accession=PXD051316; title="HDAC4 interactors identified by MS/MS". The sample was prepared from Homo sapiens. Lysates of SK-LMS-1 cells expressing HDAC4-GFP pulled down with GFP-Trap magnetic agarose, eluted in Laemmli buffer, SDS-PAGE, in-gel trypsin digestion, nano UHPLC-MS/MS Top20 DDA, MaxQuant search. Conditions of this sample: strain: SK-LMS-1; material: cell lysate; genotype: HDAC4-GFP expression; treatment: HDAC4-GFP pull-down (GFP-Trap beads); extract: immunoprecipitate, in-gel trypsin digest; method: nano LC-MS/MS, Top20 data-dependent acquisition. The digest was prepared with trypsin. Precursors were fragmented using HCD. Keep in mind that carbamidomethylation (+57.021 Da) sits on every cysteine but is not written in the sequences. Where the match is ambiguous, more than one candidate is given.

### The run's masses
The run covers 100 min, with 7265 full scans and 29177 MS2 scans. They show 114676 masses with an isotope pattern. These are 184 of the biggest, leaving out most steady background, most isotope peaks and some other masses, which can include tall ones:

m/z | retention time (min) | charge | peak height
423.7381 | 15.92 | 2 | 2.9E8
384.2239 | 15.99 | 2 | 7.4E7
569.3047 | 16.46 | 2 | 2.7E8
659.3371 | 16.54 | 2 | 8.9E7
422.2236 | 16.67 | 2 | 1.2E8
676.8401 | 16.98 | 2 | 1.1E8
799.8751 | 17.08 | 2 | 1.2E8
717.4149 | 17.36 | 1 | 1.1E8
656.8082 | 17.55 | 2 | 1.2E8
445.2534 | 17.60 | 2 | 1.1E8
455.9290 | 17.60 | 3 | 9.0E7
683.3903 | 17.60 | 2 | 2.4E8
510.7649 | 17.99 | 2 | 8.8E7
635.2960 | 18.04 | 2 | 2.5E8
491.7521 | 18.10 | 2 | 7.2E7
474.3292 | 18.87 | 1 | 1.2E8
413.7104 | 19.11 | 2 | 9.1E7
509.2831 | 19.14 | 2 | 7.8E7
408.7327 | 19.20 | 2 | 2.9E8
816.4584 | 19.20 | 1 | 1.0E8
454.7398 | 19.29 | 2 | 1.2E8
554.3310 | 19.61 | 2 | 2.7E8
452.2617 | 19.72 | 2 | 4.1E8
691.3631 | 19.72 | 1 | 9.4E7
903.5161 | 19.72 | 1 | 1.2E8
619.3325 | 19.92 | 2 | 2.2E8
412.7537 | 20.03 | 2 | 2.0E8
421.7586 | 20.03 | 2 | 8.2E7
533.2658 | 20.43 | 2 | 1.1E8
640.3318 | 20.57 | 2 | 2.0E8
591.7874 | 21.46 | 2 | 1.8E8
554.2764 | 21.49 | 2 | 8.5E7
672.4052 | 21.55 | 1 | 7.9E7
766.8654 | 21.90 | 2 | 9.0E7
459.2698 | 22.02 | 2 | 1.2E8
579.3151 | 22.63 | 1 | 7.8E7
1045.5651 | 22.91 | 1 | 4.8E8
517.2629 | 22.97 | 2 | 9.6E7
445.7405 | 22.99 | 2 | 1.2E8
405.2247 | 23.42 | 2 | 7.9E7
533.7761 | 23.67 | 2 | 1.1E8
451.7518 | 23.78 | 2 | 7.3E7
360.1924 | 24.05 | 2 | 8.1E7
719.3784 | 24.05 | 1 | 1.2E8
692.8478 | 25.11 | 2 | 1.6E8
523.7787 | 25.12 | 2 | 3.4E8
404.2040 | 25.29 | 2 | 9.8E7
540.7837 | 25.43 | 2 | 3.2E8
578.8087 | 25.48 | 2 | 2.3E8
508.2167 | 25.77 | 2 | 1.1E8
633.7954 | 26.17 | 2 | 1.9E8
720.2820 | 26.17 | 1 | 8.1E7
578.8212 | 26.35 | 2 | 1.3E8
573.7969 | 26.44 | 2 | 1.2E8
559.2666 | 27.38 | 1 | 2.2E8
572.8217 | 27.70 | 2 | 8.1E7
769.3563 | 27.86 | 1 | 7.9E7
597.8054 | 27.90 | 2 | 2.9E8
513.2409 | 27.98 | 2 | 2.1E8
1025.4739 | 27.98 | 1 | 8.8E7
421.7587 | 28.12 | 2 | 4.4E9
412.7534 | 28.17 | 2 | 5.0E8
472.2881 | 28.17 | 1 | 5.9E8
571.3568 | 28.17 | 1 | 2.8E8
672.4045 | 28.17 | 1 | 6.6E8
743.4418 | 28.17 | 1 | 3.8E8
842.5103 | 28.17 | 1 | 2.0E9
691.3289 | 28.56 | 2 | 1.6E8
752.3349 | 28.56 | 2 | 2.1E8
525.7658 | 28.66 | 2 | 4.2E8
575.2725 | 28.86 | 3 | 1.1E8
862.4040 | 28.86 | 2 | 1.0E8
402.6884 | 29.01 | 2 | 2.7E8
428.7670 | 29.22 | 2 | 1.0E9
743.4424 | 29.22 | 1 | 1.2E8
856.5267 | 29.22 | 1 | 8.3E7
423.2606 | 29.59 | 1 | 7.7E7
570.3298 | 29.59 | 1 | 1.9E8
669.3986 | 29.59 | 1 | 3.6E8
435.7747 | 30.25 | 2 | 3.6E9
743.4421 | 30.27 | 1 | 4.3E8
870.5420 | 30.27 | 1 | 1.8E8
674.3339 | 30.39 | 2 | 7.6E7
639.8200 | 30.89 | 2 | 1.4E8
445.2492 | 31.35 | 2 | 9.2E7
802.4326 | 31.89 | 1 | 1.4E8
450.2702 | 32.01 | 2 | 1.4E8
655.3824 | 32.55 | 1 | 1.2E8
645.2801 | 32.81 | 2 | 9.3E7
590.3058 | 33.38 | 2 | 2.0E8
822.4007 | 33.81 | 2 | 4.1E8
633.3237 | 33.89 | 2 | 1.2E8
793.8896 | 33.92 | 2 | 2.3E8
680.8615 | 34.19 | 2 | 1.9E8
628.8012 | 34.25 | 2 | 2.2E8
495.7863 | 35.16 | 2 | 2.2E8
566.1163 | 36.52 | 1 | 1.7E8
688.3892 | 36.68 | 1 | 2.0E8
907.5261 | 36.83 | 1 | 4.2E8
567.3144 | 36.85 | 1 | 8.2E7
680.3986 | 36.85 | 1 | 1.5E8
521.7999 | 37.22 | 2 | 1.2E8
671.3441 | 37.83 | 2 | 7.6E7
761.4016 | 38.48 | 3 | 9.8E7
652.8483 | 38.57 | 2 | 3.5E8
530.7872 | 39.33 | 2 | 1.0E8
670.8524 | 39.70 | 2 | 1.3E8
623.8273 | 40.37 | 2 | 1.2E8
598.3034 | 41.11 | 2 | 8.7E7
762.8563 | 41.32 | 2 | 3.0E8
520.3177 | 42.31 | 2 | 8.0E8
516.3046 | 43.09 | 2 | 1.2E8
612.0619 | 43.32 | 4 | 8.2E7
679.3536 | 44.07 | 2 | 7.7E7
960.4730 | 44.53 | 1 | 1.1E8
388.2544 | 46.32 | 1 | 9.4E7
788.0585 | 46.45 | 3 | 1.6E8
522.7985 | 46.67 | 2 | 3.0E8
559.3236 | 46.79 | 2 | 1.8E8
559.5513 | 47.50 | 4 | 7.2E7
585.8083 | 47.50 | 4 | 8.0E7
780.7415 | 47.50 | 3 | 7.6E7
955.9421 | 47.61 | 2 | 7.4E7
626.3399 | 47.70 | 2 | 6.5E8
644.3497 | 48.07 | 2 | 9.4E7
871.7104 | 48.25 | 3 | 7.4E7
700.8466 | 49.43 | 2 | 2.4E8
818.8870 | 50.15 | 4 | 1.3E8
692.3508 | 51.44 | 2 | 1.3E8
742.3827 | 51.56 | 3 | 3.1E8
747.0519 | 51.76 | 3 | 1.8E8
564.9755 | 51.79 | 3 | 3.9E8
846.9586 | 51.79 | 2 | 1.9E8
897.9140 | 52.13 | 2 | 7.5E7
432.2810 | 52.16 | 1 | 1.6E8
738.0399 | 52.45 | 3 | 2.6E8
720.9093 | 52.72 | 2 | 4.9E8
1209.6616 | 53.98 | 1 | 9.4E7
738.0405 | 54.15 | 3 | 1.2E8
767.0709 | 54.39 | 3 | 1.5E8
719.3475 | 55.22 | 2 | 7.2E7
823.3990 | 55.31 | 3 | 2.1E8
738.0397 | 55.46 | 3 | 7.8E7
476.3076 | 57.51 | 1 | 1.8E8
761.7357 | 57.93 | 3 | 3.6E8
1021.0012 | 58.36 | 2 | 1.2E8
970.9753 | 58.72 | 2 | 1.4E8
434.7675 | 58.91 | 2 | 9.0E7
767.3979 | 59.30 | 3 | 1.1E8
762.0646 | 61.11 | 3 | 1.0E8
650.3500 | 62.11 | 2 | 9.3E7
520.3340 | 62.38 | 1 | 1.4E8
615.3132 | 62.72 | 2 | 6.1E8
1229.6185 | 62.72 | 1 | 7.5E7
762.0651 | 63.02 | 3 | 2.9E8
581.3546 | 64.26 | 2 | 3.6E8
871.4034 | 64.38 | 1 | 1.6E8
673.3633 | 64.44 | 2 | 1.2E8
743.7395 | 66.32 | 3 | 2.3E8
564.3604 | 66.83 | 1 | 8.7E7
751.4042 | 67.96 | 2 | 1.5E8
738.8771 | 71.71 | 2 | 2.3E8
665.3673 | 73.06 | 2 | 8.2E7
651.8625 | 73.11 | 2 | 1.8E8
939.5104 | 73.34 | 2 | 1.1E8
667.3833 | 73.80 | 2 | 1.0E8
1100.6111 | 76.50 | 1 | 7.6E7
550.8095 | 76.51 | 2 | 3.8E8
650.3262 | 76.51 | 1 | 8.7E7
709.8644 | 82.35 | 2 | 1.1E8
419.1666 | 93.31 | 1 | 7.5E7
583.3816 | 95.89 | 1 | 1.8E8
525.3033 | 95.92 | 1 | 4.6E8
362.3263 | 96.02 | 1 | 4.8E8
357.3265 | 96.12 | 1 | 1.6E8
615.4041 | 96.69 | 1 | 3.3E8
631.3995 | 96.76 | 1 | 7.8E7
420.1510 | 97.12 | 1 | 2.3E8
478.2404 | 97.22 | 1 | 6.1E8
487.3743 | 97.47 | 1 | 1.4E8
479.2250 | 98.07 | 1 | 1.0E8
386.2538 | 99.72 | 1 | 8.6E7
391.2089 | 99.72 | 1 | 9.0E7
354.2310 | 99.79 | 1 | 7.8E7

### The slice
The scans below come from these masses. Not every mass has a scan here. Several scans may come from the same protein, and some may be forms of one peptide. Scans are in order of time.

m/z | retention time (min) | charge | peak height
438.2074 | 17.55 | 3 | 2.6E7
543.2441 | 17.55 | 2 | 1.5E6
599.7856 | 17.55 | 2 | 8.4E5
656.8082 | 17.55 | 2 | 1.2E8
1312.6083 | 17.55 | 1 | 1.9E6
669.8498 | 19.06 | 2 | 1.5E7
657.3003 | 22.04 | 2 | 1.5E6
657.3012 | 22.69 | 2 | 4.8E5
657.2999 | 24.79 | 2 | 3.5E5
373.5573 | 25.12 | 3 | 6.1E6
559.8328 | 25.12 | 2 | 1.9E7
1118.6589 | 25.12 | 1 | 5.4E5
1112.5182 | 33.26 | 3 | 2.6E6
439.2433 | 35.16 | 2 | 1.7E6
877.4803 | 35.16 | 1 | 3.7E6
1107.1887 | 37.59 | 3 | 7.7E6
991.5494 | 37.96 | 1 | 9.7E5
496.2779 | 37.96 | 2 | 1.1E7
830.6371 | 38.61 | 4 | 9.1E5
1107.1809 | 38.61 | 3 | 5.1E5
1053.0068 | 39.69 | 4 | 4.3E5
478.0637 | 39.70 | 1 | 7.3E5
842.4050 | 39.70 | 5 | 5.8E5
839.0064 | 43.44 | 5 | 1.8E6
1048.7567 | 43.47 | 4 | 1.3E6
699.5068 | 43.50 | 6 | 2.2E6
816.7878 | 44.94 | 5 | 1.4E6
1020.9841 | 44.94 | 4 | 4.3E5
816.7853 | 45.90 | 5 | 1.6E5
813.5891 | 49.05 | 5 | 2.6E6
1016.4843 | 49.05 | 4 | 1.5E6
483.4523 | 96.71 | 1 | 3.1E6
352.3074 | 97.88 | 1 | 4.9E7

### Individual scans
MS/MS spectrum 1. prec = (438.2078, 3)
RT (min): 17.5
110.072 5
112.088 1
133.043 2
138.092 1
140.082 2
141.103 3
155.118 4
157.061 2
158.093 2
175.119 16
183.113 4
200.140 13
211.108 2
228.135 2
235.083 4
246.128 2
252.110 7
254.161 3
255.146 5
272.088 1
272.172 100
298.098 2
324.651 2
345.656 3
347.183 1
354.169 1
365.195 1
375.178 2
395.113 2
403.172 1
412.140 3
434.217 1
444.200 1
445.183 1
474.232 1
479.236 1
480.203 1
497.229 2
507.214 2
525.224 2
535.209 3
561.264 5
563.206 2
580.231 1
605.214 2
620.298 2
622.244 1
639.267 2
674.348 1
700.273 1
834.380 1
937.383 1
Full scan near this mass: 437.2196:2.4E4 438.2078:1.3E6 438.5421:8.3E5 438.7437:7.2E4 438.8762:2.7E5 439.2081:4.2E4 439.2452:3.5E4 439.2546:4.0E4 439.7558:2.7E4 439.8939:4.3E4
Assignment: NLNHCISSDPR
Estimated confidence: almost certain, 98%
Annotation: 110.072 [imm(H)], 112.088 [imm(R-NH3)], 133.043 [imm(C(cam))], 158.093 [y1-NH3+], 175.119 [y1+], 200.140 [a2+], 211.108 [b2-NH3+], 228.135 [b2+], 252.110 [int(NH)], 254.161 [y2-H2O+], 255.146 [y2-NH3+], 272.172 [y2+], 298.098 [int(HC)], 365.195 [int(LNH)], 412.140 [int(NHC)], 474.232 [y4+], 479.236 [b4+], 525.224 [int(LNHC)], 561.264 [y5+], 622.244 [b5-NH3+], 639.267 [b5+], 674.348 [y6+], 834.380 [y7+]

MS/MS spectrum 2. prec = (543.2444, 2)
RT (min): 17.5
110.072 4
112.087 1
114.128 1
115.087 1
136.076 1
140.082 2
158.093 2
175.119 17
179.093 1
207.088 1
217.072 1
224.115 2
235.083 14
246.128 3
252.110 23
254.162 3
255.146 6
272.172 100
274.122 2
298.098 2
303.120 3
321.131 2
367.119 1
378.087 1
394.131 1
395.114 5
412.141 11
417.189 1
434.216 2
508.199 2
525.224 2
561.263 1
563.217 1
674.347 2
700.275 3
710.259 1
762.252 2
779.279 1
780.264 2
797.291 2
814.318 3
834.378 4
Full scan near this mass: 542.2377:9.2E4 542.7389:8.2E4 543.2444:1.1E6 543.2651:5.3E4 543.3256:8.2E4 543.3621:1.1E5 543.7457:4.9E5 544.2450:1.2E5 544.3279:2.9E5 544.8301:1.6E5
Compared with scan 1, the neutral mass is about 227.13 Da lighter. The two peak together, so the shorter may have broken off the longer in the ion source. The peaks in common include that scan's y1+, y2+, y5+, y6+ and y7+. Moved by the same mass: that scan's b4+ to 252.110 (b2+ here), b5+ to 412.141 (b3+ here).
Assignment: NHCISSDPR
Estimated confidence: almost certain, 99%
Annotation: 110.072 [imm(H)], 112.087 [imm(R-NH3)], 158.093 [y1-NH3+], 175.119 [y1+], 224.115 [a2+], 235.083 [b2-NH3+], 246.128 [int(CI-CO)], 252.110 [b2+], 254.162 [y2-H2O+], 255.146 [y2-NH3+], 272.172 [y2+], 274.122 [int(CI)], 298.098 [int(HC)], 394.131 [b3-H2O+], 395.114 [b3-NH3+], 412.141 [b3+], 508.199 [b4-NH3+], 525.224 [b4+], 561.263 [y5+], 674.347 [y6+], 797.291 [b7-NH3+], 814.318 [b7+], 834.378 [y7+]

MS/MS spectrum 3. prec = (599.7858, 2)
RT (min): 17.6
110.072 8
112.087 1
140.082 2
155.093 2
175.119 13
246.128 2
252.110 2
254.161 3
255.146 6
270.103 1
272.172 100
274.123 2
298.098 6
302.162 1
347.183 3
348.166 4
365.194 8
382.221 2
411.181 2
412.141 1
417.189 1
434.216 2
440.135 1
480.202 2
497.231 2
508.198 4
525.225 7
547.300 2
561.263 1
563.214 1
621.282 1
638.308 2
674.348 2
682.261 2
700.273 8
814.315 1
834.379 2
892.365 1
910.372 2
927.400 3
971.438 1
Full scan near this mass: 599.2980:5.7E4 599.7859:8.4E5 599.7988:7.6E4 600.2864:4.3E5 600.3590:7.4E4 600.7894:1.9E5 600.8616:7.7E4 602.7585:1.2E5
Relative to scan 2, the neutral mass is about 113.08 Da heavier. The two peak together, so the shorter may have broken off the longer in the ion source. Recurring here: that scan's y1+, y2+, y5+, y6+ and y7+. Moved by the same mass: scan 2's b2+ to 365.194 (b3+ here), b3+ to 525.225 (b4+ here), b4+ to 638.308 (b5+ here), b7+ to 927.400 (b8+ here).
Assignment: LNHCISSDPR
Estimated confidence: almost certain, 99%
Annotation: 110.072 [imm(H)], 112.087 [imm(R-NH3)], 175.119 [y1+], 246.128 [int(CI-CO)], 252.110 [int(NH)], 254.161 [y2-H2O+], 255.146 [y2-NH3+], 270.103 [int(HC-CO)], 272.172 [y2+], 274.123 [int(CI)], 298.098 [int(HC)], 347.183 [b3-H2O+], 348.166 [b3-NH3+], 365.194 [b3+], 411.181 [int(HCI)], 412.141 [int(NHC)], 497.231 [a4+], 508.198 [b4-NH3+], 525.225 [b4+], 561.263 [y5+], 621.282 [b5-NH3+], 638.308 [b5+], 674.348 [y6+], 834.379 [y7+], 910.372 [b8-NH3+], 927.400 [b8+], 971.438 [y8+]

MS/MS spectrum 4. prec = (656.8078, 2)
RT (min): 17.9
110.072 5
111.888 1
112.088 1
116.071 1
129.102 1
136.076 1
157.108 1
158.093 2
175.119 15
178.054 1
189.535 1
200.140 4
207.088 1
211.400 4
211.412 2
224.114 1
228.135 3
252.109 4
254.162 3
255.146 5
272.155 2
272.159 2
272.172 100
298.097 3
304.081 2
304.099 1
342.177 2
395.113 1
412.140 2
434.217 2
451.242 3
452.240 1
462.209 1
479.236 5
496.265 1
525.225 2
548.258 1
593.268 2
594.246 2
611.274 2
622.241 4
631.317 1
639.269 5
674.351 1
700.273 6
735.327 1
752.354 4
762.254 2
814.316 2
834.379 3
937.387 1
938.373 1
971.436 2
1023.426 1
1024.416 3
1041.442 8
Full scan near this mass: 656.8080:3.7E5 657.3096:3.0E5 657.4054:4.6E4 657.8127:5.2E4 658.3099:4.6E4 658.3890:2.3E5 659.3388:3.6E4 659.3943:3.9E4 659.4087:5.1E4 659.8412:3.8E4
The same neutral mass as scan 1, at another charge and at about the same time. Recurring here: scan 1's b2+, b4+, b5+, y1+, y2+, y6+ and y7+.
Assignment: NLNHCISSDPR
Estimated confidence: almost certain, 99%
Annotation: 110.072 [imm(H)], 112.088 [imm(R-NH3)], 157.108 [y1-H2O+], 158.093 [y1-NH3+], 175.119 [y1+], 200.140 [a2+], 224.114 [int(NH-CO)], 228.135 [b2+], 252.109 [int(NH)], 254.162 [y2-H2O+], 255.146 [y2-NH3+], 272.172 [y2+], 298.097 [int(HC)], 342.177 [b3+], 412.140 [int(NHC)], 451.242 [a4+], 462.209 [b4-NH3+], 479.236 [b4+], 525.225 [int(LNHC)], 611.274 [a5+], 622.241 [b5-NH3+], 639.269 [b5+], 674.351 [y6+], 735.327 [b6-NH3+], 752.354 [b6+], 834.379 [y7+], 971.436 [y8+], 1023.426 [b9-H2O+], 1024.416 [b9-NH3+], 1041.442 [b9+]

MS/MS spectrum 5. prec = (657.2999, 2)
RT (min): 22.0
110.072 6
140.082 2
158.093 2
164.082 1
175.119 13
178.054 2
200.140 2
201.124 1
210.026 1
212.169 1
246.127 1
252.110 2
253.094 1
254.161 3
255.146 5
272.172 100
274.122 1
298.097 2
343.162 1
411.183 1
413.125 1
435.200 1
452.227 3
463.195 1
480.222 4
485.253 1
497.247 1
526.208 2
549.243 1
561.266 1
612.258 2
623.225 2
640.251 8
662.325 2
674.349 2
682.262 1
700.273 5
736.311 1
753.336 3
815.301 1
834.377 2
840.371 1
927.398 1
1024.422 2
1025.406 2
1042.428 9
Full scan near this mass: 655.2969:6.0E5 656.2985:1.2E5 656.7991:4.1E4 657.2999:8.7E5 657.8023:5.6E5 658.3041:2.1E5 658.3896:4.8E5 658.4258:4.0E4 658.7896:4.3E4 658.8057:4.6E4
Relative to scan 1, this peptide measures about 0.98 Da heavier. Recurring here: scan 1's y1+, y2+, y5+, y6+ and y7+. Moved by the same mass: scan 1's b4+ to 480.222, b5+ to 640.251.
Assignment: NLN[Deamidated]HCISSDPR
Estimated confidence: more likely than not, 75%
Lower-ranked matches: N[Deamidated]LNHCISSDPR (less likely, 20%)
The fragments leave the site open.
Annotation (top candidate): 110.072 [imm(H)], 158.093 [y1-NH3+], 175.119 [y1+], 200.140 [a2+], 201.124 [int(IS)], 246.127 [int(CI-CO)], 253.094 [int(N[Deamidated]H)], 254.161 [y2-H2O+], 255.146 [y2-NH3+], 272.172 [y2+], 274.122 [int(CI)], 298.097 [int(HC)], 343.162 [b3+], 411.183 [int(HCI)], 413.125 [int(N[Deamidated]HC)], 452.227 [a4+], 463.195 [b4-NH3+], 480.222 [b4+], 526.208 [int(LN[Deamidated]HC)], 561.266 [y5+], 612.258 [a5+], 623.225 [b5-NH3+], 640.251 [b5+], 674.349 [y6+], 736.311 [b6-NH3+], 753.336 [b6+], 834.377 [y7+], 840.371 [b7+], 927.398 [b8+], 1024.422 [b9-H2O+], 1025.406 [b9-NH3+], 1042.428 [b9+]

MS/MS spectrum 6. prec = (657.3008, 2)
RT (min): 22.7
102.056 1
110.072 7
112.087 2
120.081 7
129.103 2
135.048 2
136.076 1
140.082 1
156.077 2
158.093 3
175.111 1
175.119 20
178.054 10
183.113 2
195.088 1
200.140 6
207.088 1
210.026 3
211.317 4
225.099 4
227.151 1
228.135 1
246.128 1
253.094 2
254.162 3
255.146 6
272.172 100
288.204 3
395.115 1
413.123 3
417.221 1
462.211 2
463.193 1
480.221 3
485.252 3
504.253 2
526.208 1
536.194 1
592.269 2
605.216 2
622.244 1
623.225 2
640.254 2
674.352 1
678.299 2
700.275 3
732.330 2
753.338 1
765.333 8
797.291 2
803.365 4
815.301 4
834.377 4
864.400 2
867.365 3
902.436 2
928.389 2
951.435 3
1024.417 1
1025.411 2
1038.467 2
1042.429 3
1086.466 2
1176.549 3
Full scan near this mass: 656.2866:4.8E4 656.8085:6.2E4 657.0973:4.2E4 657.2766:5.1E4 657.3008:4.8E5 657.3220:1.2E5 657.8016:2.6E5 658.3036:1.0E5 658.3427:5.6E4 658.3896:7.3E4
Compared with scan 1, this peptide measures about 0.99 Da heavier. The peaks in common include that scan's b2+, y1+, y2+, y6+ and y7+. Shifted by that mass: scan 1's b4+ to 480.221, b5+ to 640.254.
Assignment: NLN[Deamidated]HCISSDPR
Estimated confidence: almost certain, 98%
Annotation: 110.072 [imm(H)], 112.087 [imm(R-NH3)], 158.093 [y1-NH3+], 175.119 [y1+], 200.140 [a2+], 225.099 [int(N[Deamidated]H-CO)], 228.135 [b2+], 253.094 [int(N[Deamidated]H)], 254.162 [y2-H2O+], 255.146 [y2-NH3+], 272.172 [y2+], 413.123 [int(N[Deamidated]HC)], 462.211 [b4-H2O+], 463.193 [b4-NH3+], 480.221 [b4+], 526.208 [int(LN[Deamidated]HC)], 622.244 [b5-H2O+], 623.225 [b5-NH3+], 640.254 [b5+], 674.352 [y6+], 753.338 [b6+], 834.377 [y7+], 1024.417 [b9-H2O+], 1025.411 [b9-NH3+], 1042.429 [b9+], 1086.466 [y9+]

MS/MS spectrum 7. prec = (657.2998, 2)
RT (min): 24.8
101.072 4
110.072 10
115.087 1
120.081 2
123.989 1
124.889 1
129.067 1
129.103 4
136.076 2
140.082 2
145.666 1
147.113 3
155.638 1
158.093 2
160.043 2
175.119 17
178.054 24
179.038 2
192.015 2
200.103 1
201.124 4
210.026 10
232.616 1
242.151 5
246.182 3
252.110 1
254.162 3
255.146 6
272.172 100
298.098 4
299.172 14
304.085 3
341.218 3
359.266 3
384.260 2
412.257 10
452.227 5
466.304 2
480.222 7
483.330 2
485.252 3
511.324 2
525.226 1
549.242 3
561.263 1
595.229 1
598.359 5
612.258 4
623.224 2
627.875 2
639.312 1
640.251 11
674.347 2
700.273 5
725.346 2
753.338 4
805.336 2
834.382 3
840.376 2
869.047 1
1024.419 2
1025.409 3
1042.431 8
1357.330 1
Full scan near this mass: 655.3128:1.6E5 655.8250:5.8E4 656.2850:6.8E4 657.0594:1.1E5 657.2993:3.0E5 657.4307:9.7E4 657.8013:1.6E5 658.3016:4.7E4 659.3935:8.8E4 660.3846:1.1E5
The same precursor as scan 6, but 2 min later. The peaks in common include that scan's b4+, b5+, b6+, b9+, y1+, y2+, y6+ and y7+.
Assignment: NLN[Deamidated]HCISSDPR
Estimated confidence: more likely than not, 65%
Lower-ranked matches: N[Deamidated]LNHCISSDPR (less likely, 30%)
The fragments leave the site open.
Annotation (top candidate): 110.072 [imm(H)], 158.093 [y1-NH3+], 175.119 [y1+], 201.124 [int(IS)], 254.162 [y2-H2O+], 255.146 [y2-NH3+], 272.172 [y2+], 298.098 [int(HC)], 452.227 [a4+], 480.222 [b4+], 561.263 [y5+], 612.258 [a5+], 623.224 [b5-NH3+], 640.251 [b5+], 674.347 [y6+], 725.346 [a6+], 753.338 [b6+], 834.382 [y7+], 840.376 [b7+], 1024.419 [b9-H2O+], 1025.409 [b9-NH3+], 1042.431 [b9+]

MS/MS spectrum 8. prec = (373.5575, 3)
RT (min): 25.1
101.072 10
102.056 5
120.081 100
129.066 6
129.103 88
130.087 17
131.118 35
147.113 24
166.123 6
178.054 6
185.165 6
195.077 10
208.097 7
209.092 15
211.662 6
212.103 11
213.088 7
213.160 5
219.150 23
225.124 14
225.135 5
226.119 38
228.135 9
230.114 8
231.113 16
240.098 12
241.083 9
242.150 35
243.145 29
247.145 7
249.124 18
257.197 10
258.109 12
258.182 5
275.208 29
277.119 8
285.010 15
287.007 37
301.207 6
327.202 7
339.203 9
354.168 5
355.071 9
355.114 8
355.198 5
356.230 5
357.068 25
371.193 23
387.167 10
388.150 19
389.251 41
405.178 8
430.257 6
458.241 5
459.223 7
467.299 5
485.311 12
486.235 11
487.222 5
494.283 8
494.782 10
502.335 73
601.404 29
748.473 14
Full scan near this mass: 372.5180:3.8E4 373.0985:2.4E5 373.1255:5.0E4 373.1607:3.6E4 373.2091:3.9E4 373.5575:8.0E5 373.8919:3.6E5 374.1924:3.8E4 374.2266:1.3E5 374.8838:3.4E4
Assignment: LQEFVLNKK
Estimated confidence: almost certain, 99%
Annotation: 101.072 [imm(Q)], 102.056 [imm(E)], 120.081 [imm(F)], 129.103 [y1-H2O+], 130.087 [y1-NH3+], 147.113 [y1+], 185.165 [int(VL-CO)], 213.160 [int(VL)], 219.150 [int(FV-CO)], 225.124 [b2-NH3+], 228.135 [int(LN)], 230.114 [int(QE-CO)], 240.098 [int(QE-H2O)], 242.150 [b2+], 243.145 [int(NK)], 247.145 [int(FV)], 249.124 [int(EF-CO)], 257.197 [y2-H2O+], 258.109 [int(QE)], 258.182 [y2-NH3+], 275.208 [y2+], 277.119 [int(EF)], 301.207 [y5++], 327.202 [int(VLN)], 354.168 [b3-NH3+], 356.230 [int(LNK)], 371.193 [b3+], 387.167 [int(QEF-H2O)], 389.251 [y3+], 405.178 [int(QEF)], 430.257 [y7-H2O++], 485.311 [y4-NH3+], 494.283 [y8-H2O++], 494.782 [y8-NH3++], 502.335 [y4+], 601.404 [y5+], 748.473 [y6+]

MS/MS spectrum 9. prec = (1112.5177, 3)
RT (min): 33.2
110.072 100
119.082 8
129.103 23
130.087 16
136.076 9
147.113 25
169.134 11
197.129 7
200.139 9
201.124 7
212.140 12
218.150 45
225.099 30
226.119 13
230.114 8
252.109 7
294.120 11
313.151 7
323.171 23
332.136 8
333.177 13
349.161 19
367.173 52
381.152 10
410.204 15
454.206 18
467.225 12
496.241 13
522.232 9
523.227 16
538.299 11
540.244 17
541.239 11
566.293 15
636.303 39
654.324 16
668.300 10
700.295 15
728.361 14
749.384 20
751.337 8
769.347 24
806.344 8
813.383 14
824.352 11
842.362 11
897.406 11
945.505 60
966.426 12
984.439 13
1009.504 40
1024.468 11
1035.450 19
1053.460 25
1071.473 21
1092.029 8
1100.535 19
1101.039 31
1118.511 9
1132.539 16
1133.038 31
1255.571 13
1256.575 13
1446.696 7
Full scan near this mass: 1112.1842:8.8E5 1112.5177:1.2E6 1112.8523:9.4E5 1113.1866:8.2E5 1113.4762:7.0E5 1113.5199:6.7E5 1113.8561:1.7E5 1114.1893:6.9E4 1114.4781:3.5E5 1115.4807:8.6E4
Assignment: TQHSSLDQSSPPQSGVSTSYNHPVLGM[Oxidation]YDAK picked at isotope +1
Estimated confidence: almost certain, 98%
Annotation: 110.072 [imm(H)], 129.103 [y1-H2O+], 130.087 [y1-NH3+], 136.076 [imm(Y)], 147.113 [y1+], 169.134 [int(PV-CO)], 197.129 [int(PV)], 200.139 [y2-H2O+], 201.124 [y2-NH3+], 218.150 [y2+], 225.099 [int(HS)], 226.119 [int(PQ)], 230.114 [b2+], 252.109 [int(NH)], 313.151 [int(PQS)], 323.171 [int(PPQ)], 333.177 [y3+], 349.161 [b3-H2O+], 367.173 [b3+], 410.204 [int(SPPQ)], 454.206 [b4+], 467.225 [int(PPQSG)], 496.241 [y4+], 523.227 [b5-H2O+], 541.239 [b5+], 566.293 [int(PPQSGV)], 636.303 [y6-CH4SO+], 654.324 [b6+], 700.295 [y6+], 749.384 [y7-CH4SO+], 751.337 [b7-H2O+], 769.347 [b7+], 813.383 [y7+], 897.406 [b8+], 945.505 [y9-CH4SO+], 966.426 [b9-H2O+], 984.439 [b9+], 1009.504 [y9+], 1053.460 [b10-H2O+], 1071.473 [b10+], 1100.535 [y21-CH4SO++], 1101.039 [y21-CH4SO++ isotope], 1132.539 [y21++], 1133.038 [y21++ isotope], 1446.696 [y13-CH4SO+]

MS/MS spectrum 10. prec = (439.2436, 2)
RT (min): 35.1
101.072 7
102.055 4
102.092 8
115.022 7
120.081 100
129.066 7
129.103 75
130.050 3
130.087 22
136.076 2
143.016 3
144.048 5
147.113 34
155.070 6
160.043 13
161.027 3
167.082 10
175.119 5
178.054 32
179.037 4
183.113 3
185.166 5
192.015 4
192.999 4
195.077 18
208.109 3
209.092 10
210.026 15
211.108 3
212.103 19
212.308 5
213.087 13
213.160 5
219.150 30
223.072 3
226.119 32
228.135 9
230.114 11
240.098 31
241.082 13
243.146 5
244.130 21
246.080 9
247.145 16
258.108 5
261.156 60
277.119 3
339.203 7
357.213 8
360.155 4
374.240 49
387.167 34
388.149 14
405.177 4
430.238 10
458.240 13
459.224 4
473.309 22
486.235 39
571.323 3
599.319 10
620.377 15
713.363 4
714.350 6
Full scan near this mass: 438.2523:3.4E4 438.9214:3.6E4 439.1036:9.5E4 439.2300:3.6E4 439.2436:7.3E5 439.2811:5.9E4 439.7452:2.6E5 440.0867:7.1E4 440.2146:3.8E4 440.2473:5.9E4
Assignment: QEFVLNK
Estimated confidence: almost certain, 99%
Annotation: 101.072 [a1+], 102.055 [imm(E)], 120.081 [imm(F)], 129.103 [y1-H2O+], 130.087 [y1-NH3+], 147.113 [y1+], 185.166 [int(VL-CO)], 213.160 [int(VL)], 219.150 [int(FV-CO)], 228.135 [int(LN)], 230.114 [a2+], 240.098 [b2-H2O+], 241.082 [b2-NH3+], 243.146 [y2-H2O+], 244.130 [y2-NH3+], 247.145 [int(FV)], 258.108 [b2+], 261.156 [y2+], 277.119 [int(EF)], 357.213 [y3-NH3+], 374.240 [y3+], 387.167 [b3-H2O+], 388.149 [b3-NH3+], 405.177 [b3+], 430.238 [prec-H2O++], 473.309 [y4+], 486.235 [b4-H2O+], 599.319 [b5-H2O+], 620.377 [y5+], 713.363 [b6-H2O+], 714.350 [b6-NH3+]

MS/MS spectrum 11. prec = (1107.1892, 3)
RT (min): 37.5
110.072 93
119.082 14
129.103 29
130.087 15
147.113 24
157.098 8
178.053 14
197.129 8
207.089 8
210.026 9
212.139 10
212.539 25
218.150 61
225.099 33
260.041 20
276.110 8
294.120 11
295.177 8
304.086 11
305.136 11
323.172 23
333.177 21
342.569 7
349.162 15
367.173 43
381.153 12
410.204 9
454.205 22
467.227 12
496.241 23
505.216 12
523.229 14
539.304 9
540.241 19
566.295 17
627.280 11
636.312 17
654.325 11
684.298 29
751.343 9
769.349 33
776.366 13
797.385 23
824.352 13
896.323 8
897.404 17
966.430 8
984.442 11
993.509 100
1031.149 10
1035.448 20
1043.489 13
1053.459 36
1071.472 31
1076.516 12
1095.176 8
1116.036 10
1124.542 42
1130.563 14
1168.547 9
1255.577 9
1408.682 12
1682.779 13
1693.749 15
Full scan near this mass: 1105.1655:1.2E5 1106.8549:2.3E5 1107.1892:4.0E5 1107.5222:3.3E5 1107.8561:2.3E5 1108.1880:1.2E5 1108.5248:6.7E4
Assignment: TQHSSLDQSSPPQSGVSTSYNHPVLGMYDAK picked at isotope +1
Estimated confidence: almost certain, 98%
Annotation: 110.072 [imm(H)], 129.103 [y1-H2O+], 130.087 [y1-NH3+], 147.113 [y1+], 157.098 [int(GV)], 197.129 [int(PV)], 207.089 [int(HS-H2O)], 218.150 [y2+], 225.099 [int(HS)], 305.136 [y5-H2O++], 323.172 [int(PPQ)], 333.177 [y3+], 349.162 [b3-H2O+], 367.173 [b3+], 410.204 [int(SPPQ)], 454.205 [b4+], 467.227 [int(PPQSG)], 496.241 [y4+], 523.229 [b5-H2O+], 566.295 [int(PPQSGV)], 627.280 [y5+], 636.312 [b6-H2O+], 654.325 [b6+], 684.298 [y6+], 751.343 [b7-H2O+], 769.349 [b7+], 797.385 [y7+], 897.404 [b8+], 966.430 [b9-H2O+], 984.442 [b9+], 993.509 [y9+], 1053.459 [b10-H2O+], 1071.472 [b10+], 1116.036 [y21-NH3++], 1124.542 [y21++], 1130.563 [y10+], 1682.779 [y15+]

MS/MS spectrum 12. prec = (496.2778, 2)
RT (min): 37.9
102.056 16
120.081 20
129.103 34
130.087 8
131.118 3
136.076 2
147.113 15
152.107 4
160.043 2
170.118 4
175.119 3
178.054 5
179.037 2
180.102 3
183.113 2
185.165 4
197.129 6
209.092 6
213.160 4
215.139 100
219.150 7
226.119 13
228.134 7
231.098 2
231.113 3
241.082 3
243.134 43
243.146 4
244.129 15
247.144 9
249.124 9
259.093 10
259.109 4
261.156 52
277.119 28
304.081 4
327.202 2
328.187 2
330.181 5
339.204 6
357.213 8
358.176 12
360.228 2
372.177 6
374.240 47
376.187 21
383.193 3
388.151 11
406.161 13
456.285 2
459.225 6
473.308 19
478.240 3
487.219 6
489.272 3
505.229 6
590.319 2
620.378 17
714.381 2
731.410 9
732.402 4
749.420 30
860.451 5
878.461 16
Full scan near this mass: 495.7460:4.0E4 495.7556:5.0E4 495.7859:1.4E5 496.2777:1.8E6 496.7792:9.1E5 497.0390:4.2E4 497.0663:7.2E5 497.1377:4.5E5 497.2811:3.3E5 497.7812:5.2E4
Against scan 10, the neutral mass is about 114.07 Da heavier. The peaks in common include that scan's y1+, y2+, y3+, y4+ and y5+. Shifted by that mass: scan 10's b2+ to 372.177 (b3+ here).
Assignment: LQ[Deamidated]EFVLNK
Estimated confidence: almost certain, 99%
Annotation: 102.056 [imm(E)], 120.081 [imm(F)], 129.103 [y1-H2O+], 130.087 [y1-NH3+], 147.113 [y1+], 185.165 [int(VL-CO)], 213.160 [int(VL)], 215.139 [a2+], 219.150 [int(FV-CO)], 228.134 [int(LN)], 231.098 [int(Q[Deamidated]E-CO)], 241.082 [int(Q[Deamidated]E-H2O)], 243.134 [b2+], 243.146 [y2-H2O+], 244.129 [y2-NH3+], 247.144 [int(FV)], 249.124 [int(EF-CO)], 259.093 [int(Q[Deamidated]E)], 259.109 [int(EF-H2O)], 261.156 [y2+], 277.119 [int(EF)], 327.202 [int(VLN)], 357.213 [y3-NH3+], 358.176 [int(EFV-H2O)], 360.228 [int(FVL)], 372.177 [b3+], 374.240 [y3+], 376.187 [int(EFV)], 388.151 [int(Q[Deamidated]EF-H2O)], 406.161 [int(Q[Deamidated]EF)], 456.285 [y4-NH3+], 473.308 [y4+], 489.272 [int(EFVL)], 505.229 [int(Q[Deamidated]EFV)], 620.378 [y5+], 749.420 [y6+], 860.451 [y7-H2O+], 878.461 [y7+]

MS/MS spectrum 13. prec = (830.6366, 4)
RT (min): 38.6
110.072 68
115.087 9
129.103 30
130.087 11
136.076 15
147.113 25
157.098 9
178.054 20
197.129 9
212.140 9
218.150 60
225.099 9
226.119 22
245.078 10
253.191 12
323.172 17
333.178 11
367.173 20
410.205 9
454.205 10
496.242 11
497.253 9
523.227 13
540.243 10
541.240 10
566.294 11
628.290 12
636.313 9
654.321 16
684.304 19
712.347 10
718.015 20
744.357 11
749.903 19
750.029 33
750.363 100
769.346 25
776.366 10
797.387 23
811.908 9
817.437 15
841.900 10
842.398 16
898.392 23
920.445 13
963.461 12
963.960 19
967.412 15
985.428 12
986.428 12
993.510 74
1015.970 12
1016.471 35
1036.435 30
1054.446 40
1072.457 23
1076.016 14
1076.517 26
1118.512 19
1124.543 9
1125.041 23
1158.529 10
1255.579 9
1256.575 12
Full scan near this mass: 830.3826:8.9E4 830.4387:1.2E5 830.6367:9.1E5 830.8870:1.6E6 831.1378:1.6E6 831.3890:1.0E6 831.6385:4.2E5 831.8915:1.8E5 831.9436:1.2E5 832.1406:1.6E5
Assignment: TQHSSLDQ[Deamidated]SSPPQSGVSTSYNHPVLGMYDAK
Estimated confidence: almost certain, 99%
Annotation: 110.072 [imm(H)], 129.103 [y1-H2O+], 130.087 [y1-NH3+], 136.076 [imm(Y)], 147.113 [y1+], 157.098 [int(GV)], 197.129 [int(PV)], 218.150 [y2+], 225.099 [int(HS)], 226.119 [int(PQ)], 245.078 [int(DQ[Deamidated])], 323.172 [int(PPQ)], 333.178 [y3+], 367.173 [b3+], 410.205 [int(SPPQ)], 454.205 [b4+], 496.242 [y4+], 497.253 [y9++], 523.227 [b5-H2O+], 541.240 [b5+], 566.294 [int(PPQSGV)], 636.313 [b6-H2O+], 654.321 [b6+], 684.304 [y6+], 750.029 [y21+++], 769.346 [b7+], 797.387 [y7+], 841.900 [y15++], 842.398 [y15++ isotope], 898.392 [b8+], 963.461 [y18++], 963.960 [y18++ isotope], 967.412 [b9-H2O+], 985.428 [b9+], 986.428 [b9+ isotope], 993.510 [y9+], 1054.446 [b10-H2O+], 1072.457 [b10+], 1076.016 [y20++], 1076.517 [y20++ isotope], 1124.543 [y21++], 1125.041 [y21++ isotope]

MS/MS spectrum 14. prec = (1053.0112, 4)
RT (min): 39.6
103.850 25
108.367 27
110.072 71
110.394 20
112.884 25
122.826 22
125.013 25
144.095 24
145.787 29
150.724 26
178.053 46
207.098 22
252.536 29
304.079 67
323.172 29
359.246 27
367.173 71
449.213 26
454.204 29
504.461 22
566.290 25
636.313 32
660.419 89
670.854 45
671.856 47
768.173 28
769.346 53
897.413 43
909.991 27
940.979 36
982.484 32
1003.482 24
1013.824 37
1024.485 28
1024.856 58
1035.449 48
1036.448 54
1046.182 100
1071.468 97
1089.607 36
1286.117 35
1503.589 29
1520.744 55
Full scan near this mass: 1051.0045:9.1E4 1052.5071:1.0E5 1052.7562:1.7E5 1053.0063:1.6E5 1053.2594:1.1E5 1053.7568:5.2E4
Assignment: TQHSSLDQSSPPQSGVSTSYNHPVLGM[Oxidation]YDAKDDFPLRK picked at isotope +3
Estimated confidence: about even, 45%
Lower-ranked matches: TQHSSLDQSSPPQSGVSTSYN[Deamidated]HPVLGM[Oxidation]YDAKDDFPLRK picked at isotope +2 (less likely, 15%)
Either deamidation, or the instrument picked a heavier isotope.
Annotation (top candidate): 110.072 [imm(H)], 323.172 [int(PPQ)], 367.173 [b3+], 454.204 [b4+], 566.290 [int(PPQSGV)], 636.313 [b6-H2O+], 660.419 [y5+], 769.346 [b7+], 897.413 [b8+], 940.979 [y16++], 1071.468 [b10+], 1089.607 [y9+]

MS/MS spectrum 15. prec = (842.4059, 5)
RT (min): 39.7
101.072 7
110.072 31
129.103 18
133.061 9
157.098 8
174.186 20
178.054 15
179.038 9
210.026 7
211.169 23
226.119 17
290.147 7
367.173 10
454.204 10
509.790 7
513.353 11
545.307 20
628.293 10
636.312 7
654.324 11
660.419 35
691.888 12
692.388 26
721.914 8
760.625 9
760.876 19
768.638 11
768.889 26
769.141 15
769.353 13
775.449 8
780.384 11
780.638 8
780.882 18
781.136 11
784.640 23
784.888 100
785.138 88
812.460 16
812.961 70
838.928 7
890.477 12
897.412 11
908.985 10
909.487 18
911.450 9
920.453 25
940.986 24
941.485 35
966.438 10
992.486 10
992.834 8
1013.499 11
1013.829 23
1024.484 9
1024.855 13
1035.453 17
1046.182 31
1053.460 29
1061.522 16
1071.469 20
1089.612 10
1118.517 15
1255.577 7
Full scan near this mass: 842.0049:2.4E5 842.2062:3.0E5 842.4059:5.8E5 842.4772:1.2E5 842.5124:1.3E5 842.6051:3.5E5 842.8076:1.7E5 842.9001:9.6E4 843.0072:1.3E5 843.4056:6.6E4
Assignment: TQHSSLDQSSPPQSGVSTSYNHPVLGM[Oxidation]YDAKDDFPLRK picked at isotope +2
Estimated confidence: highly likely, 85%
Annotation: 101.072 [imm(Q)], 110.072 [imm(H)], 129.103 [y1-H2O+], 367.173 [b3+], 454.204 [b4+], 509.790 [y8++], 513.353 [y4+], 545.307 [y9++], 636.312 [b6-H2O+], 654.324 [b6+], 660.419 [y5+], 769.353 [b7+], 775.449 [y6+], 890.477 [y7+], 897.412 [b8+], 908.985 [y16-CH4SO++], 909.487 [y16-CH4SO++ isotope], 940.986 [y16++], 941.485 [y16++ isotope], 966.438 [b9-H2O+], 1013.499 [y27+++], 1013.829 [y27+++ isotope], 1053.460 [b10-H2O+], 1071.469 [b10+], 1089.612 [y9+]

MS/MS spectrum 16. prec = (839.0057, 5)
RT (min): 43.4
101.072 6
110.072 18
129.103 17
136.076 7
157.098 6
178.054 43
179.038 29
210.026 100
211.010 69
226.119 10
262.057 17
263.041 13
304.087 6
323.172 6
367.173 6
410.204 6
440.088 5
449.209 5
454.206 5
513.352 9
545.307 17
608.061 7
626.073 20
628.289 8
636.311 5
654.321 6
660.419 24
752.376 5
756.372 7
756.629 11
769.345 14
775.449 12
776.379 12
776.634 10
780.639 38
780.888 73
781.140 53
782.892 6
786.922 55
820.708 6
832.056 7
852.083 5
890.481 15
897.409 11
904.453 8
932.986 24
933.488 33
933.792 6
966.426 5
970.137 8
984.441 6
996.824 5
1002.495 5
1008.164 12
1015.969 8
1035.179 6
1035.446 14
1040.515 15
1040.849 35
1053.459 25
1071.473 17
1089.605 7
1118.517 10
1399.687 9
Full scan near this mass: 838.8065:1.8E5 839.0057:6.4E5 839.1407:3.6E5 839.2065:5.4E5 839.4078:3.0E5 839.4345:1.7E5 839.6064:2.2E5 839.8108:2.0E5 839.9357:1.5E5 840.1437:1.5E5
Assignment: TQHSSLDQSSPPQSGVSTSYNHPVLGMYDAKDDFPLRK picked at isotope +1
Estimated confidence: more likely than not, 75%
Lower-ranked matches: TQHSSLDQSSPPQSGVSTSYN[Deamidated]HPVLGMYDAKDDFPLRK (less likely, 10%)
Either deamidation, or the instrument picked a heavier isotope.
Annotation (top candidate): 101.072 [imm(Q)], 110.072 [imm(H)], 129.103 [y1-H2O+], 136.076 [imm(Y)], 323.172 [int(PPQ)], 367.173 [b3+], 410.204 [int(SPPQ)], 449.209 [b8++], 454.206 [b4+], 513.352 [y4+], 545.307 [y9++], 636.311 [b6-H2O+], 654.321 [b6+], 660.419 [y5+], 769.345 [b7+], 775.449 [y6+], 852.083 [y22+++], 890.481 [y7+], 897.409 [b8+], 932.986 [y16++], 933.488 [y16++ isotope], 966.426 [b9-H2O+], 984.441 [b9+], 1008.164 [y27+++], 1040.515 [y28+++], 1040.849 [y28+++ isotope], 1053.459 [b10-H2O+], 1071.473 [b10+], 1089.605 [y9+]

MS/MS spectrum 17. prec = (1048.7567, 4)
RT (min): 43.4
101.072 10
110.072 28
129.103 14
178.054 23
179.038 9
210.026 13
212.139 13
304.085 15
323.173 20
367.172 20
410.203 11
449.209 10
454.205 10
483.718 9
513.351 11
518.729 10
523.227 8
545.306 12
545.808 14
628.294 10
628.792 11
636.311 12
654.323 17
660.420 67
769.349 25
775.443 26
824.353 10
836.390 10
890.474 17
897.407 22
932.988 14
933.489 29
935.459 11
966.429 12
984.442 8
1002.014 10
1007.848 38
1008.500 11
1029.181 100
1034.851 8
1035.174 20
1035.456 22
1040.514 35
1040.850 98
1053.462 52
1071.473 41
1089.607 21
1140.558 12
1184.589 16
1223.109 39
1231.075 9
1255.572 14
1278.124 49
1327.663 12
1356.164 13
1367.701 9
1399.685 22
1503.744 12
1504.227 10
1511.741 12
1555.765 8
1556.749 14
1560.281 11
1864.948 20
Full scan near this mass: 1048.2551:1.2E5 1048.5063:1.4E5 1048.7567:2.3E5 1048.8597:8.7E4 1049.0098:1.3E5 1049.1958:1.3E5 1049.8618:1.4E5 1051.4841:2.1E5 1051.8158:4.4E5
Assignment: TQHSSLDQSSPPQSGVSTSYN[Deamidated]HPVLGMYDAKDDFPLRK picked at isotope +1
Estimated confidence: highly likely, 85%
Lower-ranked matches: TQHSSLDQSSPPQSGVSTSYNHPVLGMYDAKDDFPLRK picked at isotope +2 (less likely, 5%)
Either deamidation, or the instrument picked a heavier isotope.
Annotation (top candidate): 101.072 [imm(Q)], 110.072 [imm(H)], 129.103 [y1-H2O+], 323.173 [int(PPQ)], 367.172 [b3+], 410.203 [int(SPPQ)], 449.209 [b8++], 454.205 [b4+], 483.718 [b9-H2O++], 513.351 [y4+], 523.227 [b5-H2O+], 545.306 [y9++], 545.808 [y9++ isotope], 636.311 [b6-H2O+], 654.323 [b6+], 660.420 [y5+], 769.349 [b7+], 775.443 [y6+], 890.474 [y7+], 897.407 [b8+], 932.988 [y16++], 933.489 [y16++ isotope], 966.429 [b9-H2O+], 984.442 [b9+], 1008.500 [y27+++], 1040.850 [y28+++], 1053.462 [b10-H2O+], 1071.473 [b10+], 1089.607 [y9+], 1140.558 [y19++], 1278.124 [y22++], 1327.663 [y23++], 1356.164 [y24++], 1367.701 [y11+], 1399.685 [y25++], 1555.765 [y13+], 1864.948 [y16+]

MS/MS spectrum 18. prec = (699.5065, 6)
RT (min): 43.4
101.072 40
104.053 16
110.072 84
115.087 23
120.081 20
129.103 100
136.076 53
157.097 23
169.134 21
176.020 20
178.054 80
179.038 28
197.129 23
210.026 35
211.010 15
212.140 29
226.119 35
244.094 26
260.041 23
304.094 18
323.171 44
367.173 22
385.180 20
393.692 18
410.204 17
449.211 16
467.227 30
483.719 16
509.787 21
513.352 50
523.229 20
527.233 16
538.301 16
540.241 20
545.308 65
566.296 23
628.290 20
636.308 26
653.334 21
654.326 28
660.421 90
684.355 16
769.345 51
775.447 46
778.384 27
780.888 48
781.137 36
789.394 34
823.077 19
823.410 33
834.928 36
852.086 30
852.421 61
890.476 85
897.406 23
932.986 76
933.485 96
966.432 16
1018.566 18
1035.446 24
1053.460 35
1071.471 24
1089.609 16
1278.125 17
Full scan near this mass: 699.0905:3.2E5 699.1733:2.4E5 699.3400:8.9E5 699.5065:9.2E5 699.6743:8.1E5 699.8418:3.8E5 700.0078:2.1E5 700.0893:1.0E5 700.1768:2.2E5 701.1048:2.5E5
Assignment: TQHSSLDQSSPPQSGVSTSYNHPVLGMYDAKDDFPLRK picked at isotope +2
Estimated confidence: more likely than not, 70%
Lower-ranked matches: TQHSSLDQSSPPQSGVSTSYN[Deamidated]HPVLGMYDAKDDFPLRK picked at isotope +1 (less likely, 20%)
Either deamidation, or the instrument picked a heavier isotope.
Annotation (top candidate): 101.072 [imm(Q)], 104.053 [imm(M)], 110.072 [imm(H)], 120.081 [imm(F)], 129.103 [y1-H2O+], 136.076 [imm(Y)], 157.097 [int(GV)], 169.134 [int(PV-CO)], 197.129 [int(PV)], 226.119 [int(PQ)], 244.094 [int(DQ)], 323.171 [int(PPQ)], 367.173 [b3+], 385.180 [b7++], 410.204 [int(SPPQ)], 449.211 [b8++], 467.227 [int(PPQSG)], 483.719 [b9-H2O++], 509.787 [y8++], 513.352 [y4+], 523.229 [b5-H2O+], 527.233 [b10-H2O++], 545.308 [y9++], 566.296 [int(PPQSGV)], 636.308 [b6-H2O+], 654.326 [b6+], 660.421 [y5+], 684.355 [y11++], 769.345 [b7+], 775.447 [y6+], 778.384 [y13++], 789.394 [y20+++], 823.077 [y21+++], 823.410 [y21+++ isotope], 834.928 [y14++], 852.086 [y22+++], 852.421 [y22+++ isotope], 890.476 [y7+], 897.406 [b8+], 932.986 [y16++], 933.485 [y16++ isotope], 966.432 [b9-H2O+], 1018.566 [y8+], 1053.460 [b10-H2O+], 1071.471 [b10+], 1089.609 [y9+]

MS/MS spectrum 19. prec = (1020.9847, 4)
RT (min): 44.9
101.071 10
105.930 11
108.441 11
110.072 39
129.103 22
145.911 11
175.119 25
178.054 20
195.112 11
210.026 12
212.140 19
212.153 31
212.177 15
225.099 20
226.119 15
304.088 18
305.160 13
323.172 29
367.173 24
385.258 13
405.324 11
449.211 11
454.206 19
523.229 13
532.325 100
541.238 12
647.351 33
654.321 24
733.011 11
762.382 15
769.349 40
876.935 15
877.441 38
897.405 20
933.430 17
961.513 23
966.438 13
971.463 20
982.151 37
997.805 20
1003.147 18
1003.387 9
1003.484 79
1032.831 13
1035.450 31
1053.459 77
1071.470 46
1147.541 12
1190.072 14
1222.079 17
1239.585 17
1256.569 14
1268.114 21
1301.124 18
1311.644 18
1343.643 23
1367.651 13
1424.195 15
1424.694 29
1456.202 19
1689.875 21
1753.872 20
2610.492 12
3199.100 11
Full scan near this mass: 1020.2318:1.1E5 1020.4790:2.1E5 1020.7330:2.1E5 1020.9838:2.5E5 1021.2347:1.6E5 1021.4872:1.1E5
Assignment: TQHSSLDQSSPPQSGVSTSYNHPVLGM[Oxidation]YDAKDDFPLR picked at isotope +3
Estimated confidence: about even, 50%
Lower-ranked matches: TQHSSLDQSSPPQSGVSTSYN[Deamidated]HPVLGM[Oxidation]YDAKDDFPLR picked at isotope +2 (less likely, 35%)
Either deamidation, or the instrument picked a heavier isotope.
Annotation (top candidate): 101.071 [imm(Q)], 110.072 [imm(H)], 175.119 [y1+], 195.112 [int(PP)], 225.099 [int(HS)], 226.119 [int(PQ)], 323.172 [int(PPQ)], 367.173 [b3+], 385.258 [y3+], 449.211 [b8++], 454.206 [b4+], 523.229 [b5-H2O+], 532.325 [y4+], 541.238 [b5+], 647.351 [y5+], 654.321 [b6+], 762.382 [y6+], 769.349 [b7+], 876.935 [y15++], 877.441 [y15++ isotope], 897.405 [b8+], 961.513 [y8+], 966.438 [b9-H2O+], 1003.147 [y27+++], 1003.484 [y27+++ isotope], 1053.459 [b10-H2O+], 1071.470 [b10+]

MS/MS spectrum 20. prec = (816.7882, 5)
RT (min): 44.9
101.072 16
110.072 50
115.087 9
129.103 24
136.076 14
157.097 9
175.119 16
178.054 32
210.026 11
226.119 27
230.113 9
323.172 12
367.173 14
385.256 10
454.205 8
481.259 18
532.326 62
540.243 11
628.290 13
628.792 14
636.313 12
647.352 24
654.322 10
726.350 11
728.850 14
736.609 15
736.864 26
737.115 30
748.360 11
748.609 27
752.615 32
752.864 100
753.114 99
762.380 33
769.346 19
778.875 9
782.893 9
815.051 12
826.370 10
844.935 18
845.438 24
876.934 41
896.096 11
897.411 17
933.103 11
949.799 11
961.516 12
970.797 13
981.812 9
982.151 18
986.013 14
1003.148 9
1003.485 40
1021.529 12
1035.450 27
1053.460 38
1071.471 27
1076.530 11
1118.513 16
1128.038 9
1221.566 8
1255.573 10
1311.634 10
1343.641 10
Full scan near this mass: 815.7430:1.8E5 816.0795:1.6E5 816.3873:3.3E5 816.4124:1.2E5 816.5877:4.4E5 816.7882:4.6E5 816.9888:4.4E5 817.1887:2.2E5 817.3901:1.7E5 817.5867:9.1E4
Assignment: TQHSSLDQSSPPQSGVSTSYNHPVLGM[Oxidation]YDAKDDFPLR picked at isotope +2
Estimated confidence: highly likely, 95%
Annotation: 101.072 [imm(Q)], 110.072 [imm(H)], 136.076 [imm(Y)], 175.119 [y1+], 230.113 [b2+], 323.172 [int(PPQ)], 367.173 [b3+], 385.256 [y3+], 454.205 [b4+], 481.259 [y8++], 532.326 [y4+], 636.313 [b6-H2O+], 647.352 [y5+], 654.322 [b6+], 762.380 [y6+], 769.346 [b7+], 778.875 [y13++], 844.935 [y15-CH4SO++], 845.438 [y15-CH4SO++ isotope], 876.934 [y15++], 897.411 [b8+], 961.516 [y8+], 970.797 [y26+++], 1003.148 [y27+++], 1003.485 [y27+++ isotope], 1053.460 [b10-H2O+], 1071.471 [b10+], 1076.530 [y9+], 1221.566 [y21++]

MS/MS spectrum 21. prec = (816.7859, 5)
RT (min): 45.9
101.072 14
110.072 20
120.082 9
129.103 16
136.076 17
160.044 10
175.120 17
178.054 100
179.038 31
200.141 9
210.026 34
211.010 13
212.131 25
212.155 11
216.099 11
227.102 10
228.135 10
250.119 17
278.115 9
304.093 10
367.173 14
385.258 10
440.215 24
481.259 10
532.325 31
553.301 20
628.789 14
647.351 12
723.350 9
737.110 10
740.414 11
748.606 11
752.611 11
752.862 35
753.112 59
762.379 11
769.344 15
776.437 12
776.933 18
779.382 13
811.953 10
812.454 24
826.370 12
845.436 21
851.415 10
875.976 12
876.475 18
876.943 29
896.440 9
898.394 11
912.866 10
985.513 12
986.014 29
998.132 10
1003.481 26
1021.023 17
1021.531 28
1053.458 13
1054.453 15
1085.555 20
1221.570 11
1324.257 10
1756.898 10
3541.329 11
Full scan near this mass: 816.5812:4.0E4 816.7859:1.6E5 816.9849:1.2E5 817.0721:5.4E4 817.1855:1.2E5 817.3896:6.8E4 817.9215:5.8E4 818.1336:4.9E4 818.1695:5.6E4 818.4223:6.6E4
Assignment: TQHSSLDQSSPPQSGVSTSYNHPVLGM[Oxidation]YDAKDDFPLR picked at isotope +2
Estimated confidence: more likely than not, 65%
Lower-ranked matches: TQHSSLDQ[Deamidated]SSPPQSGVSTSYNHPVLGM[Oxidation]YDAKDDFPLR picked at isotope +1 (less likely, 20%)
Either deamidation, or the instrument picked a heavier isotope.
Annotation (top candidate): 101.072 [imm(Q)], 110.072 [imm(H)], 120.082 [imm(F)], 136.076 [imm(Y)], 175.120 [y1+], 367.173 [b3+], 385.258 [y3+], 481.259 [y8++], 532.325 [y4+], 647.351 [y5+], 762.379 [y6+], 769.344 [b7+], 876.943 [y15++], 1053.458 [b10-H2O+], 1054.453 [b10-NH3+], 1221.570 [y21++]

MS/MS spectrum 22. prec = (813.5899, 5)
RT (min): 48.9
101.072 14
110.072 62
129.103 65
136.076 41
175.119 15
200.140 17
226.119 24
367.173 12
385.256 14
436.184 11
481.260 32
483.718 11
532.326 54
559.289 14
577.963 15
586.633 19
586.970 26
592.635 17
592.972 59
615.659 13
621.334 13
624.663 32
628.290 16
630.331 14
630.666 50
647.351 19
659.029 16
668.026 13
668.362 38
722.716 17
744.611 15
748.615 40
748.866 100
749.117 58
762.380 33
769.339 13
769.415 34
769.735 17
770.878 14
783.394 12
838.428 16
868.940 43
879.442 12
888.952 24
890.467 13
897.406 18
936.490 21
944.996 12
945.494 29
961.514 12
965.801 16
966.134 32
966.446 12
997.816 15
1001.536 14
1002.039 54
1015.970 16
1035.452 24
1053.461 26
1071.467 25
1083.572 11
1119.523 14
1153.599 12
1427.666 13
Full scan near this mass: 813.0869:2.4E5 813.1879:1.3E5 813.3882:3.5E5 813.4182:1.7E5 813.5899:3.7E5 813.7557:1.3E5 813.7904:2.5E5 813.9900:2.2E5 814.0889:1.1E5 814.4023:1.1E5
Assignment: TQHSSLDQSSPPQSGVSTSYNHPVLGMYDAKDDFPLR picked at isotope +2
Estimated confidence: highly likely, 90%
Annotation: 101.072 [imm(Q)], 110.072 [imm(H)], 136.076 [imm(Y)], 175.119 [y1+], 367.173 [b3+], 385.256 [y3+], 481.260 [y8++], 483.718 [b9-H2O++], 532.326 [y4+], 630.331 [y5-NH3+], 647.351 [y5+], 762.380 [y6+], 770.878 [y13++], 868.940 [y15++], 890.467 [y7+], 897.406 [b8+], 961.514 [y8+], 997.816 [y27+++], 1053.461 [b10-H2O+], 1071.467 [b10+], 1427.666 [y12+]

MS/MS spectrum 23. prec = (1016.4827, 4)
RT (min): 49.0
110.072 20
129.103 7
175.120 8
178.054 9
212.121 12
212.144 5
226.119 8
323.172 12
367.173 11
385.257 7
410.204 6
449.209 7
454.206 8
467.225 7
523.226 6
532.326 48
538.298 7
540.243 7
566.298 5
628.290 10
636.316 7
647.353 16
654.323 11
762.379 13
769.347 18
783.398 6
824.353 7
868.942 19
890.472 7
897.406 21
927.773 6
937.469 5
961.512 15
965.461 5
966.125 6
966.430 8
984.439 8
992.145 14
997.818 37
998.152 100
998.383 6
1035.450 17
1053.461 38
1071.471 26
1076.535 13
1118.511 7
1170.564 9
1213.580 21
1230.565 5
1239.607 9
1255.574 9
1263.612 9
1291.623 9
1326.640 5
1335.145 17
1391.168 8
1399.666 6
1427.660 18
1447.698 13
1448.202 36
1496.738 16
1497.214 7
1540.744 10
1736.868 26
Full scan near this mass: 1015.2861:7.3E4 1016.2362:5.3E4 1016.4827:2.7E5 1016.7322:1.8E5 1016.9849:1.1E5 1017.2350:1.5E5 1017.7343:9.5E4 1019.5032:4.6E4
Assignment: TQHSSLDQSSPPQSGVSTSYNHPVLGMYDAKDDFPLR picked at isotope +1
Estimated confidence: almost certain, 98%
Annotation: 110.072 [imm(H)], 175.120 [y1+], 226.119 [int(PQ)], 323.172 [int(PPQ)], 367.173 [b3+], 385.257 [y3+], 410.204 [int(SPPQ)], 449.209 [b8++], 454.206 [b4+], 467.225 [int(PPQSG)], 523.226 [b5-H2O+], 532.326 [y4+], 566.298 [int(PPQSGV)], 636.316 [b6-H2O+], 647.353 [y5+], 654.323 [b6+], 762.379 [y6+], 769.347 [b7+], 868.942 [y15++], 890.472 [y7+], 897.406 [b8+], 937.469 [y16++], 961.512 [y8+], 965.461 [y26+++], 966.430 [b9-H2O+], 984.439 [b9+], 997.818 [y27+++], 998.152 [y27+++ isotope], 1053.461 [b10-H2O+], 1071.471 [b10+], 1076.535 [y9+], 1213.580 [y21++], 1239.607 [y10+], 1291.623 [y23++], 1326.640 [y24-NH3++], 1335.145 [y24++], 1427.660 [y12+], 1447.698 [y26++], 1448.202 [y26++ isotope], 1540.744 [y13+], 1736.868 [y15+]

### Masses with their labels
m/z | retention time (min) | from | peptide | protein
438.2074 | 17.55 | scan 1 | NLNHCISSDPR | HDAC4
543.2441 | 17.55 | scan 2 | NHCISSDPR | HDAC4
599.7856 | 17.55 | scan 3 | LNHCISSDPR | HDAC4
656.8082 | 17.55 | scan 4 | NLNHCISSDPR | HDAC4
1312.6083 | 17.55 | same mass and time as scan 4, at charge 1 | NLNHCISSDPR | HDAC4
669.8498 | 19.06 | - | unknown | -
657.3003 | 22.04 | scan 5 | NLN[Deamidated]HCISSDPR (site uncertain) | HDAC4
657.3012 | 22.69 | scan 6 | NLN[Deamidated]HCISSDPR | HDAC4
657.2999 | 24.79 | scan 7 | NLN[Deamidated]HCISSDPR (site uncertain) | HDAC4
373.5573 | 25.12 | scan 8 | LQEFVLNKK | HDAC4
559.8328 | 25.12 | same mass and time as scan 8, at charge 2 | LQEFVLNKK | HDAC4
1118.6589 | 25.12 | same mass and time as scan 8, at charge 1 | LQEFVLNKK | HDAC4
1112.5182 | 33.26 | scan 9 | TQHSSLDQSSPPQSGVSTSYNHPVLGM[Oxidation]YDAK picked at isotope +1 | HDAC4
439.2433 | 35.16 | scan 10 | QEFVLNK | HDAC4
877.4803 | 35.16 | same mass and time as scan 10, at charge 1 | QEFVLNK | HDAC4
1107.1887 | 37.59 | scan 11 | TQHSSLDQSSPPQSGVSTSYNHPVLGMYDAK picked at isotope +1 | HDAC4
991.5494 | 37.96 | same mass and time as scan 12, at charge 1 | LQ[Deamidated]EFVLNK | HDAC4
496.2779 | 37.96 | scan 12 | LQ[Deamidated]EFVLNK | HDAC4
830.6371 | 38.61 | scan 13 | TQHSSLDQ[Deamidated]SSPPQSGVSTSYNHPVLGMYDAK | HDAC4
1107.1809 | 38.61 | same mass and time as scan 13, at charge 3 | TQHSSLDQ[Deamidated]SSPPQSGVSTSYNHPVLGMYDAK | HDAC4
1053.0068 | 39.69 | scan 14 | TQHSSLDQSSPPQSGVSTSYNHPVLGM[Oxidation]YDAKDDFPLRK picked at isotope +3 (only a guess) | HDAC4, if the peptide is right
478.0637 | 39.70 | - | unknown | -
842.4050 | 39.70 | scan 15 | TQHSSLDQSSPPQSGVSTSYNHPVLGM[Oxidation]YDAKDDFPLRK picked at isotope +2 | HDAC4
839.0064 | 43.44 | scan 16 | TQHSSLDQSSPPQSGVSTSYNHPVLGMYDAKDDFPLRK picked at isotope +1 (uncertain) | HDAC4
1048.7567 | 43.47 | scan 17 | TQHSSLDQSSPPQSGVSTSYN[Deamidated]HPVLGMYDAKDDFPLRK picked at isotope +1 | HDAC4
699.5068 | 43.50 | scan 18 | TQHSSLDQSSPPQSGVSTSYNHPVLGMYDAKDDFPLRK picked at isotope +2 (uncertain) | HDAC4
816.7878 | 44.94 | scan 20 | TQHSSLDQSSPPQSGVSTSYNHPVLGM[Oxidation]YDAKDDFPLR picked at isotope +2 | HDAC4
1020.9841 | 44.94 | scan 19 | TQHSSLDQSSPPQSGVSTSYNHPVLGM[Oxidation]YDAKDDFPLR picked at isotope +3 (uncertain) | HDAC4
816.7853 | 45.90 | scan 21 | TQHSSLDQSSPPQSGVSTSYNHPVLGM[Oxidation]YDAKDDFPLR picked at isotope +2 (uncertain) | HDAC4
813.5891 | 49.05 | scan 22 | TQHSSLDQSSPPQSGVSTSYNHPVLGMYDAKDDFPLR picked at isotope +2 | HDAC4
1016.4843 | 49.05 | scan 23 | TQHSSLDQSSPPQSGVSTSYNHPVLGMYDAKDDFPLR picked at isotope +1 | HDAC4
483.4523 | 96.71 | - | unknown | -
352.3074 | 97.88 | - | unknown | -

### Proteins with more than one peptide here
- Scans 1, 2, 3, 4, 5, 6, 7, 8, 9, 10, 11, 12, 13, 15, 16, 17, 18, 19, 20, 21, 22 and 23: 9 peptides of Histone deacetylase 4 (HDAC4, P56524). These scans cover residues 175-183, 190-200 and 206-243 of its 1084 residues. Scan 14 may belong here too.